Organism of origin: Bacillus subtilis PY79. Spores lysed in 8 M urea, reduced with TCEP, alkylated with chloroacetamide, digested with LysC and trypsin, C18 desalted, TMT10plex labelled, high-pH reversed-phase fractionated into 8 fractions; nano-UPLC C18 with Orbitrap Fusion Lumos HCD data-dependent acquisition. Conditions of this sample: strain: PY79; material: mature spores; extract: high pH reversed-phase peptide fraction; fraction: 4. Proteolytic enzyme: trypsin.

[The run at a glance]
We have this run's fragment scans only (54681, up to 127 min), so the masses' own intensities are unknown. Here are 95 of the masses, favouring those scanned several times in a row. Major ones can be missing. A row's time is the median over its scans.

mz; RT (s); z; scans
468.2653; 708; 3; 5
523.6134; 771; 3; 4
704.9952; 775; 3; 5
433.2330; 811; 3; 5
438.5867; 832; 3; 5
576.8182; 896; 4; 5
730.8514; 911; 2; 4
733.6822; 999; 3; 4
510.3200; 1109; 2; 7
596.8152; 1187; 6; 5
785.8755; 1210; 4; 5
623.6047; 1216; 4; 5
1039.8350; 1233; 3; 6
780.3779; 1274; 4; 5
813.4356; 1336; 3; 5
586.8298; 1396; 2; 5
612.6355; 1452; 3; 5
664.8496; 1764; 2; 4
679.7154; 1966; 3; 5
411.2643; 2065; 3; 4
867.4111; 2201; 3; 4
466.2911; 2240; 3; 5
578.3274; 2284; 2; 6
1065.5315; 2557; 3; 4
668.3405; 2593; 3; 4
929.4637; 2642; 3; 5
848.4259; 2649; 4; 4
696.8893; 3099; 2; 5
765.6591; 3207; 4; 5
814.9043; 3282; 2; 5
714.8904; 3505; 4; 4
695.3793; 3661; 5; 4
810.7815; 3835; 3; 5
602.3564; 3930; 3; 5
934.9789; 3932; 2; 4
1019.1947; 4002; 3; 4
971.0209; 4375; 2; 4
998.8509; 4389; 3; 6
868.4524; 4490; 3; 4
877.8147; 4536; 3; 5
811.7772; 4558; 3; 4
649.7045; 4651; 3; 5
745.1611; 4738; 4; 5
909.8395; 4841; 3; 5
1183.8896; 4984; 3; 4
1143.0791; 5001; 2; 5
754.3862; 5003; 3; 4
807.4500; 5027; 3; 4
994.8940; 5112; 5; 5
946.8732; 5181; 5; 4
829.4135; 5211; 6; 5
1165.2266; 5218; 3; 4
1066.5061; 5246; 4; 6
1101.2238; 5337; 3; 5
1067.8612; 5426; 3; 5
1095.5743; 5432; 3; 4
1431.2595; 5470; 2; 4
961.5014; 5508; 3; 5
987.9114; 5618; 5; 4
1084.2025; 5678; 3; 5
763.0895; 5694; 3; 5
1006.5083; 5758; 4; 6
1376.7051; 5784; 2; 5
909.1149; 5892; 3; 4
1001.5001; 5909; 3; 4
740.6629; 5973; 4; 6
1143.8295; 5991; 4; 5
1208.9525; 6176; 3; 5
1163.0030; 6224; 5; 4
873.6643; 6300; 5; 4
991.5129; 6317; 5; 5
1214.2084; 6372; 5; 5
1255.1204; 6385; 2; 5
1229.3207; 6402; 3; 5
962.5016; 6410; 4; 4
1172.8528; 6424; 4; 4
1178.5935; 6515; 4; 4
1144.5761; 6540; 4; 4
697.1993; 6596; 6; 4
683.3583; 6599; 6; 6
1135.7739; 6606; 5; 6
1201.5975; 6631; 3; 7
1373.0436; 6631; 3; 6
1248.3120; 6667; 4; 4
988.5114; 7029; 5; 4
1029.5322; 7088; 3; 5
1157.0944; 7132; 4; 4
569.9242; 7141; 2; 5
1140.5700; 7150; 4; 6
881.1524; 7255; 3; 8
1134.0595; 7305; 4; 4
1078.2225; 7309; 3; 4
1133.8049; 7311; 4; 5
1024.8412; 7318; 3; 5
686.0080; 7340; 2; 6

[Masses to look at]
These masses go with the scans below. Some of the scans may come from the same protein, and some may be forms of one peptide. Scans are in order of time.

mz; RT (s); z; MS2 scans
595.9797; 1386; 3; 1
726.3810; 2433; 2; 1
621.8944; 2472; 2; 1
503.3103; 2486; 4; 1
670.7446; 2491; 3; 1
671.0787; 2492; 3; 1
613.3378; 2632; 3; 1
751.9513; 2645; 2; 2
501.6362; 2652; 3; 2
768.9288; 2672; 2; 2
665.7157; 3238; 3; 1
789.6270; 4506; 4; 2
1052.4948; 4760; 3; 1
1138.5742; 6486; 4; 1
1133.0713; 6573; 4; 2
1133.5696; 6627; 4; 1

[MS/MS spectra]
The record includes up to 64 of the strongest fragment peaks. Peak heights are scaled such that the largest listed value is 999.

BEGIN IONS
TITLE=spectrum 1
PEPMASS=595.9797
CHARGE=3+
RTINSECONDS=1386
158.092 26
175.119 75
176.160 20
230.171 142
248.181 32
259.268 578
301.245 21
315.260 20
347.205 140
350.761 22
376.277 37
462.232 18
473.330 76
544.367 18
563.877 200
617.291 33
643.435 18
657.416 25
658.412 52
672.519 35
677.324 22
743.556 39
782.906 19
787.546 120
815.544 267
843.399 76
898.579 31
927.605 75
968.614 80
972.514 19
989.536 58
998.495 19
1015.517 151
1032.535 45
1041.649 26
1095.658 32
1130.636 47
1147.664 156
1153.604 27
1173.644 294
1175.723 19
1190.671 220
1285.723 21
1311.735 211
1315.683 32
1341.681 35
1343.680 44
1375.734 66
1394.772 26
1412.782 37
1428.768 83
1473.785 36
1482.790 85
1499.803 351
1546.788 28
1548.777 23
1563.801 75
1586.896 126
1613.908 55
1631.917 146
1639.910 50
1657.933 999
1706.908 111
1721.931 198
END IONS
What each peak is:
175.119  y1 +R
347.205  y3 +TA
462.232  y4 +D
677.324  y6 +NT
350.761  b2 2+ +[+229.1629]-LK[+229.1629]
815.544  b3 +D
158.092  y1-NH3
898.579  b4-CH4SO
1375.734  b8-CH4SO
315.260  a1
672.519  a2
787.546  a3
230.171  intact tag
Match: [+229.1629]-LK[+229.1629]DM[+15.9949]M[+15.9949]NTDTAR [very likely]

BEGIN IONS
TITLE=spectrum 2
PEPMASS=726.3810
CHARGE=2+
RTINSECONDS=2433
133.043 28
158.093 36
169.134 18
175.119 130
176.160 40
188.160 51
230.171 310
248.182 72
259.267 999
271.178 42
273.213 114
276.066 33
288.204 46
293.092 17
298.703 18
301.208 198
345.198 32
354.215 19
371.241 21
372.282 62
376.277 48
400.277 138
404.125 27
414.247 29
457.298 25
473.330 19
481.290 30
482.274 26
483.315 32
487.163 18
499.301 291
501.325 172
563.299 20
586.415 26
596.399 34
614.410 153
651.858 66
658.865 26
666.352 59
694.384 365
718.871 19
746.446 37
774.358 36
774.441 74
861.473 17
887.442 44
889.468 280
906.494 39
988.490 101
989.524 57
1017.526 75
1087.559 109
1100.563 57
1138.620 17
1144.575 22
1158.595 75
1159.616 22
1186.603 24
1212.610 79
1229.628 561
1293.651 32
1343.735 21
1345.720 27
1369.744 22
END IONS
What each peak is:
175.119  y1 +R
288.204  y2 +I
563.299  y4 +QM[+15.9949]
301.208  b1 +[+229.1629]-A
400.277  b2 +V
501.325  b3 +T
614.410  b4 +L
774.441  b5 +C[+57.0215]
889.468  b6 +D
1017.526  b7 +Q
158.093  y1-NH3
271.178  y2-NH3
371.241  y3-CH4SO
499.301  y4-CH4SO
774.358  y6-CH4SO
887.442  y7-CH4SO
988.490  y8-CH4SO
1087.559  y9-CH4SO
483.315  b3-H2O
596.399  b4-H2O
1100.563  b8-CH4SO
273.213  a1
372.282  a2
473.330  a3
586.415  a4
746.446  a5
861.473  a6
694.384  prec-CH4SO 2+
404.125  C[+57.0215]DQ internal
133.043  imm(C(cam))
230.171  intact tag
Match: [+229.1629]-AVTLC[+57.0215]DQM[+15.9949]IR [near certain]

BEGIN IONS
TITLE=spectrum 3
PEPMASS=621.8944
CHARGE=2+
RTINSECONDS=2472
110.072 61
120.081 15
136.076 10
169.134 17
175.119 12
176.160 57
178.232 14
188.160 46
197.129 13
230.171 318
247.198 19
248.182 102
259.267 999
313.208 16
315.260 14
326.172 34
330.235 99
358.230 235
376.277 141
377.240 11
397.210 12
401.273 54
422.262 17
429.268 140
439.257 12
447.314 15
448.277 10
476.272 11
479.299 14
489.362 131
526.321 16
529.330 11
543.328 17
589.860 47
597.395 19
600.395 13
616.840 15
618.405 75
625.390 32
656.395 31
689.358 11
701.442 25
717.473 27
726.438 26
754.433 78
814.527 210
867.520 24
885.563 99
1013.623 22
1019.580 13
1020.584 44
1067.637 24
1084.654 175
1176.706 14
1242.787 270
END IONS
What each peak is:
376.277  y1 +K[+229.1629]
489.362  y2 +L
618.405  y3 +E
717.473  y4 +V
814.527  y5 +P
885.563  y6 +A
358.230  b1 +[+229.1629]-Q
429.268  b2 +A
526.321  b3 +P
625.390  b4 +V
754.433  b5 +E
867.520  b6 +L
600.395  y3-H2O
330.235  a1
401.273  a2
597.395  a4
726.438  a5
1242.787  prec
326.172  PVE internal
397.210  APVE internal
439.257  PVEL internal
230.171  intact tag
Match: [+229.1629]-QAPVELK[+229.1629] [near certain]

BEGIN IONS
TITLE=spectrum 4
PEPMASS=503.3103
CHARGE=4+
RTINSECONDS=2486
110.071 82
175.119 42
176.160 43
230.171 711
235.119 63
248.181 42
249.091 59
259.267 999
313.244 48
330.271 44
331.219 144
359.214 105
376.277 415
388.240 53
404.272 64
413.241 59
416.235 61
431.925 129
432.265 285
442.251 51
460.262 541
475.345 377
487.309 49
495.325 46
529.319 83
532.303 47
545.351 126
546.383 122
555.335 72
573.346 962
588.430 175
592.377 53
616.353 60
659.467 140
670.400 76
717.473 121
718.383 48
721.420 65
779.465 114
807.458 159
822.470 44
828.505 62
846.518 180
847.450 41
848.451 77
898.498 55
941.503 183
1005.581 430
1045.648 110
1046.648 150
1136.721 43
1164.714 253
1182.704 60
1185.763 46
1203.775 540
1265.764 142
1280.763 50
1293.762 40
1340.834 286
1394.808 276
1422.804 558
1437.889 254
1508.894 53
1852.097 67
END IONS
What each peak is:
376.277  y1 +K[+229.1629]
475.345  y2 +V
588.430  y3 +I
717.473  y4 +E
846.518  y5 +E
1203.775  y6 +K[+229.1629]
1340.834  y7 +H
1437.889  y8 +P
359.214  b1 +[+229.1629]-E
460.262  b2 +T
573.346  b3 +L
670.400  b4 +P
807.458  b5 +H
1164.714  b6 +K[+229.1629]
1293.762  b7 +E
431.925  b7 3+
1422.804  b8 +E
828.505  y5-H2O
1185.763  y6-H2O
442.251  b2-H2O
555.335  b3-H2O
331.219  a1
432.265  a2
545.351  a3
779.465  a5
1136.721  a6
1265.764  a7
1394.808  a8
235.119  PH internal
487.309  K[+229.1629]E internal
495.325  HK[+229.1629] internal
592.377  PHK[+229.1629] internal
616.353  K[+229.1629]EE internal
721.420  PHK[+229.1629]E internal
110.071  imm(H)
230.171  intact tag
Match: [+229.1629]-ETLPHK[+229.1629]EEIVK[+229.1629] [near certain]

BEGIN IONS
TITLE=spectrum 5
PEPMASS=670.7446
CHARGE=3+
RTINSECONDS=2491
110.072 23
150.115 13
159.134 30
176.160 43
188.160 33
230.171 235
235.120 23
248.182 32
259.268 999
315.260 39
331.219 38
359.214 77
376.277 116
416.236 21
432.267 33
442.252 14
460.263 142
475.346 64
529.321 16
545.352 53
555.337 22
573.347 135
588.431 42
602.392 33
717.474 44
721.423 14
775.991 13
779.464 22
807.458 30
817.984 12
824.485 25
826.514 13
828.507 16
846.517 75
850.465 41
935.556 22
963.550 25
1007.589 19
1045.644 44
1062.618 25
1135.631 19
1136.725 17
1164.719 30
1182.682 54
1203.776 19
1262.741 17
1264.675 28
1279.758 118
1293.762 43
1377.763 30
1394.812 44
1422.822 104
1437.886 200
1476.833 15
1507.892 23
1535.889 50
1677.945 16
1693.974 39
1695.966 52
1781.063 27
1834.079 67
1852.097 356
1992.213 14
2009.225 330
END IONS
The same neutral mass as scan 4, at another charge and at about the same time. Recurring here: scan 4's b7, y1, y2, y3, y4, y5, y6 and y8.
What each peak is:
376.277  y1 +K[+229.1629]
475.346  y2 +V
588.431  y3 +I
717.474  y4 +E
846.517  y5 +E
1203.776  y6 +K[+229.1629]
602.392  y6 2+
1437.886  y8 +PH
775.991  y9 2+ +L
826.514  y10 2+ +T
359.214  b1 +[+229.1629]-E
460.263  b2 +T
573.347  b3 +L
807.458  b5 +PH
1164.719  b6 +K[+229.1629]
1293.762  b7 +E
1535.889  b9 +EI
817.984  b10 2+ +V
828.507  y5-H2O
442.252  b2-H2O
555.337  b3-H2O
331.219  a1
432.267  a2
545.352  a3
779.464  a5
1136.725  a6
1507.892  a9
721.423  PHK[+229.1629]E internal
850.465  PHK[+229.1629]EE internal
963.550  PHK[+229.1629]EEI internal
110.072  imm(H)
230.171  intact tag
Match: [+229.1629]-ETLPHK[+229.1629]EEIVK[+229.1629] [near certain]

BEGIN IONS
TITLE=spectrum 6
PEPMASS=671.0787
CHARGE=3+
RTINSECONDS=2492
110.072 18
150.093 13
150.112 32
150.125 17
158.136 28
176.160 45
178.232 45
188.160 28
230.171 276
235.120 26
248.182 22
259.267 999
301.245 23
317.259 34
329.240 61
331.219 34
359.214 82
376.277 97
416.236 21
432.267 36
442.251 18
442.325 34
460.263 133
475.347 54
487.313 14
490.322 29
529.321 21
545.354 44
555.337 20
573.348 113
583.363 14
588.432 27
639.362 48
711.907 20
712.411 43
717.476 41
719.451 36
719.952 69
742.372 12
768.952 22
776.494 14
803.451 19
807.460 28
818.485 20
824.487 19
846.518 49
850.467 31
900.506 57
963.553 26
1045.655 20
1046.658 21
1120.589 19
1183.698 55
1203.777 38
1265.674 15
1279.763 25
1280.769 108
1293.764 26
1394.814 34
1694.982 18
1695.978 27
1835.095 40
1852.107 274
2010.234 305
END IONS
What each peak is:
376.277  y1 +K[+229.1629]
475.347  y2 +V
588.432  y3 +I
717.476  y4 +E
846.518  y5 +E
1203.777  y6 +K[+229.1629]
719.451  y8 2+ +PH
359.214  b1 +[+229.1629]-E
460.263  b2 +T
573.348  b3 +L
807.460  b5 +PH
1293.764  b7 +K[+229.1629]E
711.907  b8 2+ +E
442.251  b2-H2O
555.337  b3-H2O
331.219  a1
432.267  a2
545.354  a3
2010.234  prec
850.467  PHK[+229.1629]EE internal
963.553  PHK[+229.1629]EEI internal
110.072  imm(H)
230.171  intact tag
712.411  b8 2+ iso1
719.952  y8 2+ iso1
Match: [+229.1629]-ETLPHK[+229.1629]EEIVK[+229.1629] as its M+1 isotope [near certain]

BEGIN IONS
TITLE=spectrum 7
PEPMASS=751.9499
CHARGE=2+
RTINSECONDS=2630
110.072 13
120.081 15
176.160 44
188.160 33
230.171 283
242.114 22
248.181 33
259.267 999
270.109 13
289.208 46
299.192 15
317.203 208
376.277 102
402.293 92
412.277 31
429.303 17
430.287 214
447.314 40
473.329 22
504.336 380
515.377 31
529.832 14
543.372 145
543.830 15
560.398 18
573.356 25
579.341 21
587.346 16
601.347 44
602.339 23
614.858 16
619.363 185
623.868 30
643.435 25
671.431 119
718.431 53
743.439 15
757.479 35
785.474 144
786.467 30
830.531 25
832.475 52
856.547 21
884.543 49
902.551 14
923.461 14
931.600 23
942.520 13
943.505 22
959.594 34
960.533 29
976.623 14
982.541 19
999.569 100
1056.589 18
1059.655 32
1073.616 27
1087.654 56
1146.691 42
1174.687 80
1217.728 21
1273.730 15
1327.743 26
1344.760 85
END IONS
What each peak is:
376.277  y1 +K[+229.1629]
447.314  y2 +A
504.336  y3 +G
619.363  y4 +N[+0.9840]
718.431  y5 +V
832.475  y6 +N
960.533  y7 +Q
1073.616  y8 +I
317.203  b1 +[+229.1629]-S
430.287  b2 +I
543.372  b3 +I
671.431  b4 +Q
785.474  b5 +N
884.543  b6 +V
999.569  b7 +N[+0.9840]
1056.589  b8 +G
429.303  y2-H2O
602.339  y4-NH3
943.505  y7-NH3
412.277  b2-H2O
982.541  b7-NH3
289.208  a1
402.293  a2
515.377  a3
643.435  a4
757.479  a5
856.547  a6
743.439  prec-NH3 2+
230.171  intact tag
Match: [+229.1629]-SIIQNVN[+0.9840]GAK[+229.1629] [near certain]

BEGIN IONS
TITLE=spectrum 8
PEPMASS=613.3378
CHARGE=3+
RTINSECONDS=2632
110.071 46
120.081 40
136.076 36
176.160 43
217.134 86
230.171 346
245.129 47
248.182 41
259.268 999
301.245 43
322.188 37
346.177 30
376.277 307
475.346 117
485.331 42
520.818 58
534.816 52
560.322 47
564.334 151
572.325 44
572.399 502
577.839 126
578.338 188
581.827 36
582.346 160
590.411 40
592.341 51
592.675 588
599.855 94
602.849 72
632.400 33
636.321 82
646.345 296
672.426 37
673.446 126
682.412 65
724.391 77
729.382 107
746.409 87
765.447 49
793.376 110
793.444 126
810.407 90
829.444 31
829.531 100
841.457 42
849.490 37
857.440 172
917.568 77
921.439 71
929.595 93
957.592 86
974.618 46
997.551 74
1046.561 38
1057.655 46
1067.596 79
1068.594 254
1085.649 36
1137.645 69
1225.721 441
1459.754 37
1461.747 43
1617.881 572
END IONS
What each peak is:
376.277  y1 +K[+229.1629]
475.346  y2 +V
572.399  y3 +P
673.446  y4 +T
917.568  y6 +PF
646.345  b3 +[+42.0106]-MK[+229.1629]D
793.376  b4 +M[+15.9949]
921.439  b5 +Q
729.382  b4-CH4SO
857.440  b5-CH4SO
346.177  PFT internal
120.081  imm(F)
230.171  intact tag
Match: [+42.0106]-MK[+229.1629]DM[+15.9949]QPFTPVK[+229.1629] [near certain]

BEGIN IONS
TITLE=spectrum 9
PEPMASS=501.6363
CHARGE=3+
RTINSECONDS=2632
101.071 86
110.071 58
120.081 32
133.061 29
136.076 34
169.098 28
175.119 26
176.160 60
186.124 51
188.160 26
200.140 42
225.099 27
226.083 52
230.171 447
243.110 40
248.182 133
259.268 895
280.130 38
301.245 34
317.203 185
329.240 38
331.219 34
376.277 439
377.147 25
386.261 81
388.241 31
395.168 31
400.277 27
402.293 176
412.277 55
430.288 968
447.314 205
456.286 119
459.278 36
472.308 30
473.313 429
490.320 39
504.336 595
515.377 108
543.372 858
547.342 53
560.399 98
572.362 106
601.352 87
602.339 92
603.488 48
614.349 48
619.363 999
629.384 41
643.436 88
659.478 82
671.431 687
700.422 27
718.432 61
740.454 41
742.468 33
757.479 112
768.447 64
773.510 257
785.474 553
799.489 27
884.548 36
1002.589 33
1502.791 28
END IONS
The same neutral mass as scan 7, in a different charge state and at about the same time. The peaks in common include scan 7's b4, b5, b6, y1, y2, y3, y4 and y5.
What each peak is:
376.277  y1 +K[+229.1629]
447.314  y2 +A
504.336  y3 +G
619.363  y4 +N[+0.9840]
718.432  y5 +V
317.203  b1 +[+229.1629]-S
430.288  b2 +I
543.372  b3 +I
671.431  b4 +Q
785.474  b5 +N
884.548  b6 +V
601.352  y4-H2O
602.339  y4-NH3
412.277  b2-H2O
768.447  b5-NH3
402.293  a2
515.377  a3
643.436  a4
757.479  a5
243.110  QN internal
101.071  imm(Q)
230.171  intact tag
Match: [+229.1629]-SIIQNVN[+0.9840]GAK[+229.1629] [near certain]

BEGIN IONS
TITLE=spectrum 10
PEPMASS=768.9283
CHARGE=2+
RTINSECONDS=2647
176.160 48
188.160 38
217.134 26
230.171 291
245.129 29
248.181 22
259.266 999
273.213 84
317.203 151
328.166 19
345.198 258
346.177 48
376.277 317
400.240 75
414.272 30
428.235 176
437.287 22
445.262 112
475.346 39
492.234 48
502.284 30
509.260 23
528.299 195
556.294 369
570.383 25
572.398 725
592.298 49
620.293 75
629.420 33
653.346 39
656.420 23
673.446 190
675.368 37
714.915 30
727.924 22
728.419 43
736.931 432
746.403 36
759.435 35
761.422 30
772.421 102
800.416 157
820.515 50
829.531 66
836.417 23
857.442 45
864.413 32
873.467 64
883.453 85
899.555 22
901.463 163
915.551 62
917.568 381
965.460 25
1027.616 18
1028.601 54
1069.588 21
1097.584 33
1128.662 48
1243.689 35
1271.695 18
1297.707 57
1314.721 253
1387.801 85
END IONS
Against scan 8, this peptide measures about 301.15 Da lighter. Shared peaks include scan 8's y1, y2, y3, y4 and y6. Shifted by that mass: scan 8's b3 to 345.198 (b1 here), b4 to 492.234 (b2 here), b5 to 620.293 (b3 here).
What each peak is:
376.277  y1 +K[+229.1629]
475.346  y2 +V
572.398  y3 +P
673.446  y4 +T
820.515  y5 +F
917.568  y6 +P
345.198  b1 +[+229.1629]-D
492.234  b2 +M[+15.9949]
620.293  b3 +Q
864.413  b5 +PF
965.460  b6 +T
656.420  y4-NH3
899.555  y6-H2O
1027.616  y7-H2O
1028.601  y7-NH3
1128.662  y8-CH4SO
428.235  b2-CH4SO
556.294  b3-CH4SO
653.346  b4-CH4SO
800.416  b5-CH4SO
901.463  b6-CH4SO
1097.584  b8-CH4SO
317.203  a1
592.298  a3
836.417  a5
736.931  prec-CH4SO 2+
328.166  PFT-H2O internal
346.177  PFT internal
230.171  intact tag
Match: [+229.1629]-DM[+15.9949]QPFTPVK[+229.1629] [near certain]

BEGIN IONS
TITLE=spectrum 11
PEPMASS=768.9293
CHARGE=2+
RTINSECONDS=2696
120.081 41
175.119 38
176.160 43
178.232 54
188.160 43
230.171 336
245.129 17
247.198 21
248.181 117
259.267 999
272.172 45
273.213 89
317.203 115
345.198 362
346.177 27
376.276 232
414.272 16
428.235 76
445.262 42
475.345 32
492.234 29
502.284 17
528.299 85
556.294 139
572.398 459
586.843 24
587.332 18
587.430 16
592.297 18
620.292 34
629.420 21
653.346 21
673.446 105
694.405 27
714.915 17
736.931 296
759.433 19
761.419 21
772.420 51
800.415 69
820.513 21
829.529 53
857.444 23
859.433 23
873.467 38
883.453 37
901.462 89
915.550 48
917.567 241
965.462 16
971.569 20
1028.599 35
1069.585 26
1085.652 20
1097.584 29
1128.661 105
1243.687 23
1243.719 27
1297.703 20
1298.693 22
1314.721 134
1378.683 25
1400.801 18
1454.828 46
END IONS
Same precursor as scan 10. Shared peaks include that scan's b3, b6, y1, y2, y3, y4, y5 and y6.
What each peak is:
376.276  y1 +K[+229.1629]
475.345  y2 +V
572.398  y3 +P
673.446  y4 +T
820.513  y5 +F
917.567  y6 +P
345.198  b1 +[+229.1629]-D
492.234  b2 +M[+15.9949]
620.292  b3 +Q
965.462  b6 +PFT
1028.599  y7-NH3
1128.661  y8-CH4SO
428.235  b2-CH4SO
556.294  b3-CH4SO
653.346  b4-CH4SO
800.415  b5-CH4SO
901.462  b6-CH4SO
1097.584  b8-CH4SO
317.203  a1
592.297  a3
736.931  prec-CH4SO 2+
346.177  PFT internal
120.081  imm(F)
230.171  intact tag
Match: [+229.1629]-DM[+15.9949]QPFTPVK[+229.1629] [near certain]

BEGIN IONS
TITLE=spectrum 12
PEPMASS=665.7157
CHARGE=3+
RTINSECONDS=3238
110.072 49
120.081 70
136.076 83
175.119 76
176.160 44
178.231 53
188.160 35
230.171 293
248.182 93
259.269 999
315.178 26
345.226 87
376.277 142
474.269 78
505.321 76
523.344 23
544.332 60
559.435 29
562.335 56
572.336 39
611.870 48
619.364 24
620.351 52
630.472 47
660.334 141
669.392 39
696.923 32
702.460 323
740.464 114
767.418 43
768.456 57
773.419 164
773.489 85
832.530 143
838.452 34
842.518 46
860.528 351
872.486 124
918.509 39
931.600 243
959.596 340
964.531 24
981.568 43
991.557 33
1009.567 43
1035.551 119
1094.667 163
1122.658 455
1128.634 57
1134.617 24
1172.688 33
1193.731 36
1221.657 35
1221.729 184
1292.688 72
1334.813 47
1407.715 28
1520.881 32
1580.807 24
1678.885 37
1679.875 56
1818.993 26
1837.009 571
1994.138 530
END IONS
What each peak is:
175.119  y1 +R
345.226  y3 +GI
474.269  y4 +E
660.334  y6 +GE
773.419  y7 +I
872.486  y8 +V
1035.551  y9 +Y
1134.617  y10 +V
1221.657  y11 +S
1292.688  y12 +A
1407.715  y13 +D
702.460  b2 +[+229.1629]-K[+229.1629]D
773.489  b3 +A
860.528  b4 +S
959.596  b5 +V
1122.658  b6 +Y
1221.729  b7 +V
1334.813  b8 +I
1520.881  b10 +GE
842.518  b4-H2O
559.435  a1
832.530  a4
931.600  a5
1094.667  a6
1193.731  a7
1994.138  prec
136.076  imm(Y)
230.171  intact tag
Match: [+229.1629]-K[+229.1629]DASVYVIGEEGIR as its M+1 isotope [near certain]

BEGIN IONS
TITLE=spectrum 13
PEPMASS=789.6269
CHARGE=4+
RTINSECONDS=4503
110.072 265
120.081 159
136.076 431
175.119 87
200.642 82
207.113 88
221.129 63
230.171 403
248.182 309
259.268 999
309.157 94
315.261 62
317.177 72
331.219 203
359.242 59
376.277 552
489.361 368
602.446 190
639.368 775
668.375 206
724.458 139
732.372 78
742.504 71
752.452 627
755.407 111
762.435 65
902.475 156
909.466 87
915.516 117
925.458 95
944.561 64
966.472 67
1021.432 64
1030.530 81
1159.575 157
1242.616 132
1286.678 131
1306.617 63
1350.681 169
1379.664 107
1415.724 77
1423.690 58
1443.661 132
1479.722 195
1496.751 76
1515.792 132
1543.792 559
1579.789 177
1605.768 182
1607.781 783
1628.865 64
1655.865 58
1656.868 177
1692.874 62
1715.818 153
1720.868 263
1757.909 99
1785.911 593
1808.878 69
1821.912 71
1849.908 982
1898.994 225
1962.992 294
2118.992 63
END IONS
What each peak is:
175.119  y1 +R
359.242  y3 +AL
732.372  y6 +PM[+15.9949]E
966.472  y8 +FS
331.219  b1 +[+229.1629]-T
639.368  b4 +PPN
752.452  b5 +L
915.516  b6 +Y
309.157  y5-H2O 2+
668.375  y6-CH4SO
755.407  y7-CH4SO
902.475  y8-CH4SO
1030.530  y9-CH4SO
1159.575  y10-CH4SO
1306.617  y11-CH4SO
724.458  a5
110.072  imm(H)
120.081  imm(F)
136.076  imm(Y)
230.171  intact tag
Match: [+229.1629]-TPPNLYMTFQPEHM[+15.9949]EQFSPM[+15.9949]EALR [toss-up]; or [+229.1629]-TPPNLYM[+15.9949]TFQPEHMEQFSPM[+15.9949]EALR [long shot]
These differ only in where the modification sits.

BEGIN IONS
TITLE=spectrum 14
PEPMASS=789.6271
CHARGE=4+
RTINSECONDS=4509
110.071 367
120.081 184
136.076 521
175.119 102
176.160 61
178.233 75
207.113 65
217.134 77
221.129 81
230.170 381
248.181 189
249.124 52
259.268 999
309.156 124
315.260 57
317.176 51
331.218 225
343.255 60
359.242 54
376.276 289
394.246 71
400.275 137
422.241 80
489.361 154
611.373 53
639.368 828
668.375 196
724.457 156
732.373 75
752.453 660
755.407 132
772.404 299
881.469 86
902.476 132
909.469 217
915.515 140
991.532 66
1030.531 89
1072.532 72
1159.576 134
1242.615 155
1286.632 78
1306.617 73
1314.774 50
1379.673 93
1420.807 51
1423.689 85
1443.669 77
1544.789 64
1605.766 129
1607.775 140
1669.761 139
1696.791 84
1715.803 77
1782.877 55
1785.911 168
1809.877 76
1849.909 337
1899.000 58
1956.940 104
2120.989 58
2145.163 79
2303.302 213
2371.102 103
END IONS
What each peak is:
175.119  y1 +R
359.242  y3 +AL
732.373  y6 +PM[+15.9949]E
331.218  b1 +[+229.1629]-T
639.368  b4 +PPN
752.453  b5 +L
915.515  b6 +Y
309.156  y5-H2O 2+
668.375  y6-CH4SO
755.407  y7-CH4SO
902.476  y8-CH4SO
1030.531  y9-CH4SO
1159.576  y10-CH4SO
1306.617  y11-CH4SO
1443.669  y12-CH4SO
1669.761  y14-CH4SO
400.275  a2
611.373  a4
724.457  a5
422.241  PPNL internal
110.071  imm(H)
120.081  imm(F)
136.076  imm(Y)
230.170  intact tag
Match: [+229.1629]-TPPNLYMTFQPEHM[+15.9949]EQFSPM[+15.9949]EALR [likely]; or [+229.1629]-TPPNLYM[+15.9949]TFQPEHMEQFSPM[+15.9949]EALR [long shot]
These differ only in where the modification sits.

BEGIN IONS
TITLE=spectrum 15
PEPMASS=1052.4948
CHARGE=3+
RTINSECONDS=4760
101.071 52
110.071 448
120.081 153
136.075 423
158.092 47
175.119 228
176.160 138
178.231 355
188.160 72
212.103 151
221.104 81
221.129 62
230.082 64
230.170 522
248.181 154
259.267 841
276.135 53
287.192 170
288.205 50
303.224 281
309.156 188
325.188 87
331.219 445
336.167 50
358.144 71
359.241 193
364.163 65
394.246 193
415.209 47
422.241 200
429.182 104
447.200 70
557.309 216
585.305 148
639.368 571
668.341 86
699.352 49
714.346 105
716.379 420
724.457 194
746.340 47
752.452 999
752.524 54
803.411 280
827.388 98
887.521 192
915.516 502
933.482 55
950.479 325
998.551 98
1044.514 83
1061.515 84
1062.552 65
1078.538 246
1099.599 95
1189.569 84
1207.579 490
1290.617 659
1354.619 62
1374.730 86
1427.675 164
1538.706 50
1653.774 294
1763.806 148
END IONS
What each peak is:
175.119  y1 +R
288.205  y2 +L
359.241  y3 +A
716.379  y6 +PME
803.411  y7 +S
950.479  y8 +F
1078.538  y9 +Q
1207.579  y10 +E
1354.619  y11 +M[+15.9949]
746.340  y12 2+ +H
331.219  b1 +[+229.1629]-T
639.368  b4 +PPN
752.452  b5 +L
915.516  b6 +Y
1062.552  b7 +M[+15.9949]
158.092  y1-NH3
699.352  y6-NH3
1061.515  y9-NH3
1189.569  y10-H2O
1290.617  y11-CH4SO
1427.675  y12-CH4SO
714.346  y12-CH4SO 2+
1653.774  y14-CH4SO
998.551  b7-CH4SO
1099.599  b8-CH4SO
1374.730  b10-CH4SO
303.224  a1
724.457  a5
887.521  a6
212.103  PN internal
276.135  FQ internal
309.156  PPN internal
325.188  PNL internal
358.144  PME internal
364.163  PEH internal
422.241  PPNL internal
429.182  PMEA internal
585.305  PPNLY internal
101.071  imm(Q)
110.071  imm(H)
120.081  imm(F)
136.075  imm(Y)
230.170  intact tag
Match: [+229.1629]-TPPNLYM[+15.9949]TFQPEHM[+15.9949]EQFSPMEALR [near certain]

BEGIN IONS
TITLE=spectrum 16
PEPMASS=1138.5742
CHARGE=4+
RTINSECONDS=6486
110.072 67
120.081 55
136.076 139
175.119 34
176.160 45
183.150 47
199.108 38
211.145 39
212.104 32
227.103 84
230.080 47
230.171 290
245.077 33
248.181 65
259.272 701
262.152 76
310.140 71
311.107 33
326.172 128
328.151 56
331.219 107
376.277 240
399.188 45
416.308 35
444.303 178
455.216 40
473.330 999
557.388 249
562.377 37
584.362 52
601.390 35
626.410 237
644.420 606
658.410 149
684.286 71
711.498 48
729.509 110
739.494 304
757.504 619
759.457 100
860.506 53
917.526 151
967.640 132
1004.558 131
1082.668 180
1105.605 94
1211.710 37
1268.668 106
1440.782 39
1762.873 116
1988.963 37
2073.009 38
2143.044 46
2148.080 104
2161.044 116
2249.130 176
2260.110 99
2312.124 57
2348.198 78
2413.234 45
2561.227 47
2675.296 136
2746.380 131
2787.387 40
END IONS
What each peak is: -
Match: unknown

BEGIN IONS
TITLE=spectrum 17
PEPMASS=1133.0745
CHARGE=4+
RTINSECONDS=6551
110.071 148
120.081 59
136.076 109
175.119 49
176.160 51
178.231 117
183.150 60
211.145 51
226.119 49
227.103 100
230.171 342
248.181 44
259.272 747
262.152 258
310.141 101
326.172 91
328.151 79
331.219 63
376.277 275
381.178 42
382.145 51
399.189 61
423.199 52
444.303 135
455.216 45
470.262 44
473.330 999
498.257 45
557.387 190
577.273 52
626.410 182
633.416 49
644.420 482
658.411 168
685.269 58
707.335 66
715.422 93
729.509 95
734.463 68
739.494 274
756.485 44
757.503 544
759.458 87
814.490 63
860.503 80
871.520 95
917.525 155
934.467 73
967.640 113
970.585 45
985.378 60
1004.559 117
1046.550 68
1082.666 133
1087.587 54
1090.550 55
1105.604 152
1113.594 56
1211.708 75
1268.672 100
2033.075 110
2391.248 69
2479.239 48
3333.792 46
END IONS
What each peak is:
376.277  y1 +K[+229.1629]
473.330  y2 +P
658.411  y4 +GQ
759.458  y5 +T
860.503  y6 +T
917.525  y7 +G
1004.559  y8 +S
1105.604  y9 +T
1268.672  y10 +Y
331.219  b1 +[+229.1629]-T
444.303  b2 +I
557.387  b3 +L
644.420  b4 +S
757.503  b5 +L
967.640  b7 +PL
1082.666  b8 +D
1211.708  b9 +E
626.410  b4-H2O
739.494  b5-H2O
729.509  a5
183.150  LP-CO internal
211.145  LP internal
226.119  QP internal
227.103  PE internal
310.141  PET-H2O internal
326.172  PLD internal
328.151  PET internal
382.145  AYM[+15.9949] internal
399.189  PETA internal
455.216  PLDE internal
498.257  PETAV internal
136.076  imm(Y)
230.171  intact tag
Match: [+229.1629]-TILSLPLDENDEGNPETAVTAENLAYM[+15.9949]IYTSGTTGQPK[+229.1629] as its M+1 isotope [very likely]

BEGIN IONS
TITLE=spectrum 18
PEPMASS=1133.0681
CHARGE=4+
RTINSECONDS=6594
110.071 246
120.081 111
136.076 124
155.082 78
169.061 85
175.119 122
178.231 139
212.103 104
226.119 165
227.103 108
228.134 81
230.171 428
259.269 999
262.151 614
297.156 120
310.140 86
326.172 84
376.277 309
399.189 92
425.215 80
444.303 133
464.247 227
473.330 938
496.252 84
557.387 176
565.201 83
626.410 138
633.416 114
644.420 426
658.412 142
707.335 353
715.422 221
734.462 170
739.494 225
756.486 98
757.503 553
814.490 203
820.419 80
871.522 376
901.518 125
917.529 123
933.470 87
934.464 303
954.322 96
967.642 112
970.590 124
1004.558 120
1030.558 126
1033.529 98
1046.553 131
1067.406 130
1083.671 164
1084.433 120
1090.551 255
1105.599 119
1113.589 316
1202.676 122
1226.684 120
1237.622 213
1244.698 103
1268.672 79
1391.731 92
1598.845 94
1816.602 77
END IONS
What each peak is:
376.277  y1 +K[+229.1629]
473.330  y2 +P
658.412  y4 +GQ
917.529  y7 +GTT
1004.558  y8 +S
1105.599  y9 +T
1268.672  y10 +Y
444.303  b2 +[+229.1629]-TI
557.387  b3 +L
644.420  b4 +S
757.503  b5 +L
967.642  b7 +PL
626.410  b4-H2O
739.494  b5-H2O
326.172  PLD internal
399.189  PETA internal
136.076  imm(Y)
230.171  intact tag
Match: [+229.1629]-TILSLPLDENDEGNPETAVTAENLAYM[+15.9949]IYTSGTTGQPK[+229.1629] as its M+1 isotope [very likely]

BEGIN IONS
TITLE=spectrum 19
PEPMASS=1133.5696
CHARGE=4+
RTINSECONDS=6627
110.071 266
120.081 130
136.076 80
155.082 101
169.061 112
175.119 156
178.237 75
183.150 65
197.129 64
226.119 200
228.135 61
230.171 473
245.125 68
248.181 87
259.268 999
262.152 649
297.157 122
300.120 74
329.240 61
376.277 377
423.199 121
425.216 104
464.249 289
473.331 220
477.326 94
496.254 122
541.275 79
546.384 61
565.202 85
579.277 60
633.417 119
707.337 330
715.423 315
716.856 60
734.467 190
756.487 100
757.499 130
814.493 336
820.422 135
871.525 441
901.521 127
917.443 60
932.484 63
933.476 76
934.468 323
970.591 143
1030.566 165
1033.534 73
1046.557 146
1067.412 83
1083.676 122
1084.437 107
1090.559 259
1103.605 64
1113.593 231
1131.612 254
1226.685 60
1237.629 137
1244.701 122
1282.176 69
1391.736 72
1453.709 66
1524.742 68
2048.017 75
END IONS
What each peak is:
376.277  y1 +K[+229.1629]
477.326  y2 +T
633.417  y4 +GV
734.467  y5 +T
871.525  y6 +H
970.591  y7 +V
1083.676  y8 +L
329.240  b1 +[+229.1629]-V
715.423  b5
110.071  imm(H)
136.076  imm(Y)
230.171  intact tag
Match: [+229.1629]-VLGTDM[+15.9949]SETLMVGDNYATDIMAGINAGMDTLLVHTGVTK[+229.1629] as its M+2 isotope [long shot]; or [+229.1629]-VLGTDMSETLMVGDN[+0.9840]YATDIM[+15.9949]AGINAGMDTLLVHTGVTK[+229.1629] as its M+1 isotope [long shot]; or [+229.1629]-VLGTDMSETLM[+15.9949]VGDNYATDIMAGINAGMDTLLVHTGVTK[+229.1629] as its M+2 isotope [long shot]; or [+229.1629]-VLGTDMSETLMVGDNYATDIM[+15.9949]AGIN[+0.9840]AGMDTLLVHTGVTK[+229.1629] as its M+1 isotope [long shot]

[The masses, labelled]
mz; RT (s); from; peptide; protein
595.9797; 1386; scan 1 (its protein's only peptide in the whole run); [+229.1629]-LK[+229.1629]DM[+15.9949]M[+15.9949]NTDTAR; ypgQ (rests on one peptide)
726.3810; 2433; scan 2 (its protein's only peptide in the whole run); [+229.1629]-AVTLC[+57.0215]DQM[+15.9949]IR; mmgA (rests on one peptide)
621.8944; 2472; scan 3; [+229.1629]-QAPVELK[+229.1629]; yfjO
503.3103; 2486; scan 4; [+229.1629]-ETLPHK[+229.1629]EEIVK[+229.1629]; yfjO
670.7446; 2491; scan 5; [+229.1629]-ETLPHK[+229.1629]EEIVK[+229.1629]; yfjO
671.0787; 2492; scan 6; [+229.1629]-ETLPHK[+229.1629]EEIVK[+229.1629] as its M+1 isotope; yfjO
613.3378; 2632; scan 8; [+42.0106]-MK[+229.1629]DM[+15.9949]QPFTPVK[+229.1629]; cotJA
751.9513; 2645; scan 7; [+229.1629]-SIIQNVN[+0.9840]GAK[+229.1629]; yfjO
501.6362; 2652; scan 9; [+229.1629]-SIIQNVN[+0.9840]GAK[+229.1629]; yfjO
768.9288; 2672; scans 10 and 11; [+229.1629]-DM[+15.9949]QPFTPVK[+229.1629]; cotJA
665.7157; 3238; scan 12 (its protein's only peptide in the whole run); [+229.1629]-K[+229.1629]DASVYVIGEEGIR as its M+1 isotope; nucF (rests on one peptide)
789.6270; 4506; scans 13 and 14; [+229.1629]-TPPNLYMTFQPEHM[+15.9949]EQFSPM[+15.9949]EALR (site uncertain); cotJA
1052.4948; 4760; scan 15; [+229.1629]-TPPNLYM[+15.9949]TFQPEHM[+15.9949]EQFSPMEALR; cotJA
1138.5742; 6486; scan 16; unlabelled; -
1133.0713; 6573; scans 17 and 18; [+229.1629]-TILSLPLDENDEGNPETAVTAENLAYM[+15.9949]IYTSGTTGQPK[+229.1629] as its M+1 isotope; srfAB
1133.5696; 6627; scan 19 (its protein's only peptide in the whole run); [+229.1629]-VLGTDM[+15.9949]SETLMVGDNYATDIMAGINAGMDTLLVHTGVTK[+229.1629] as its M+2 isotope (only a guess); nucF, if the peptide is right (rests on one peptide)

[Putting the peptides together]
- Scans 3, 4, 5, 6, 7 and 9: 3 peptides of Uncharacterized RNA methyltransferase YfjO (yfjO, O31545). These scans cover residues 7-13, 230-240 and 251-260 of its 466 residues.
- Scans 8, 10, 11, 13, 14 and 15: 3 peptides of Protein CotJA (cotJA, Q45536). These scans cover residues 1-11 and 33-56 of its 82 residues.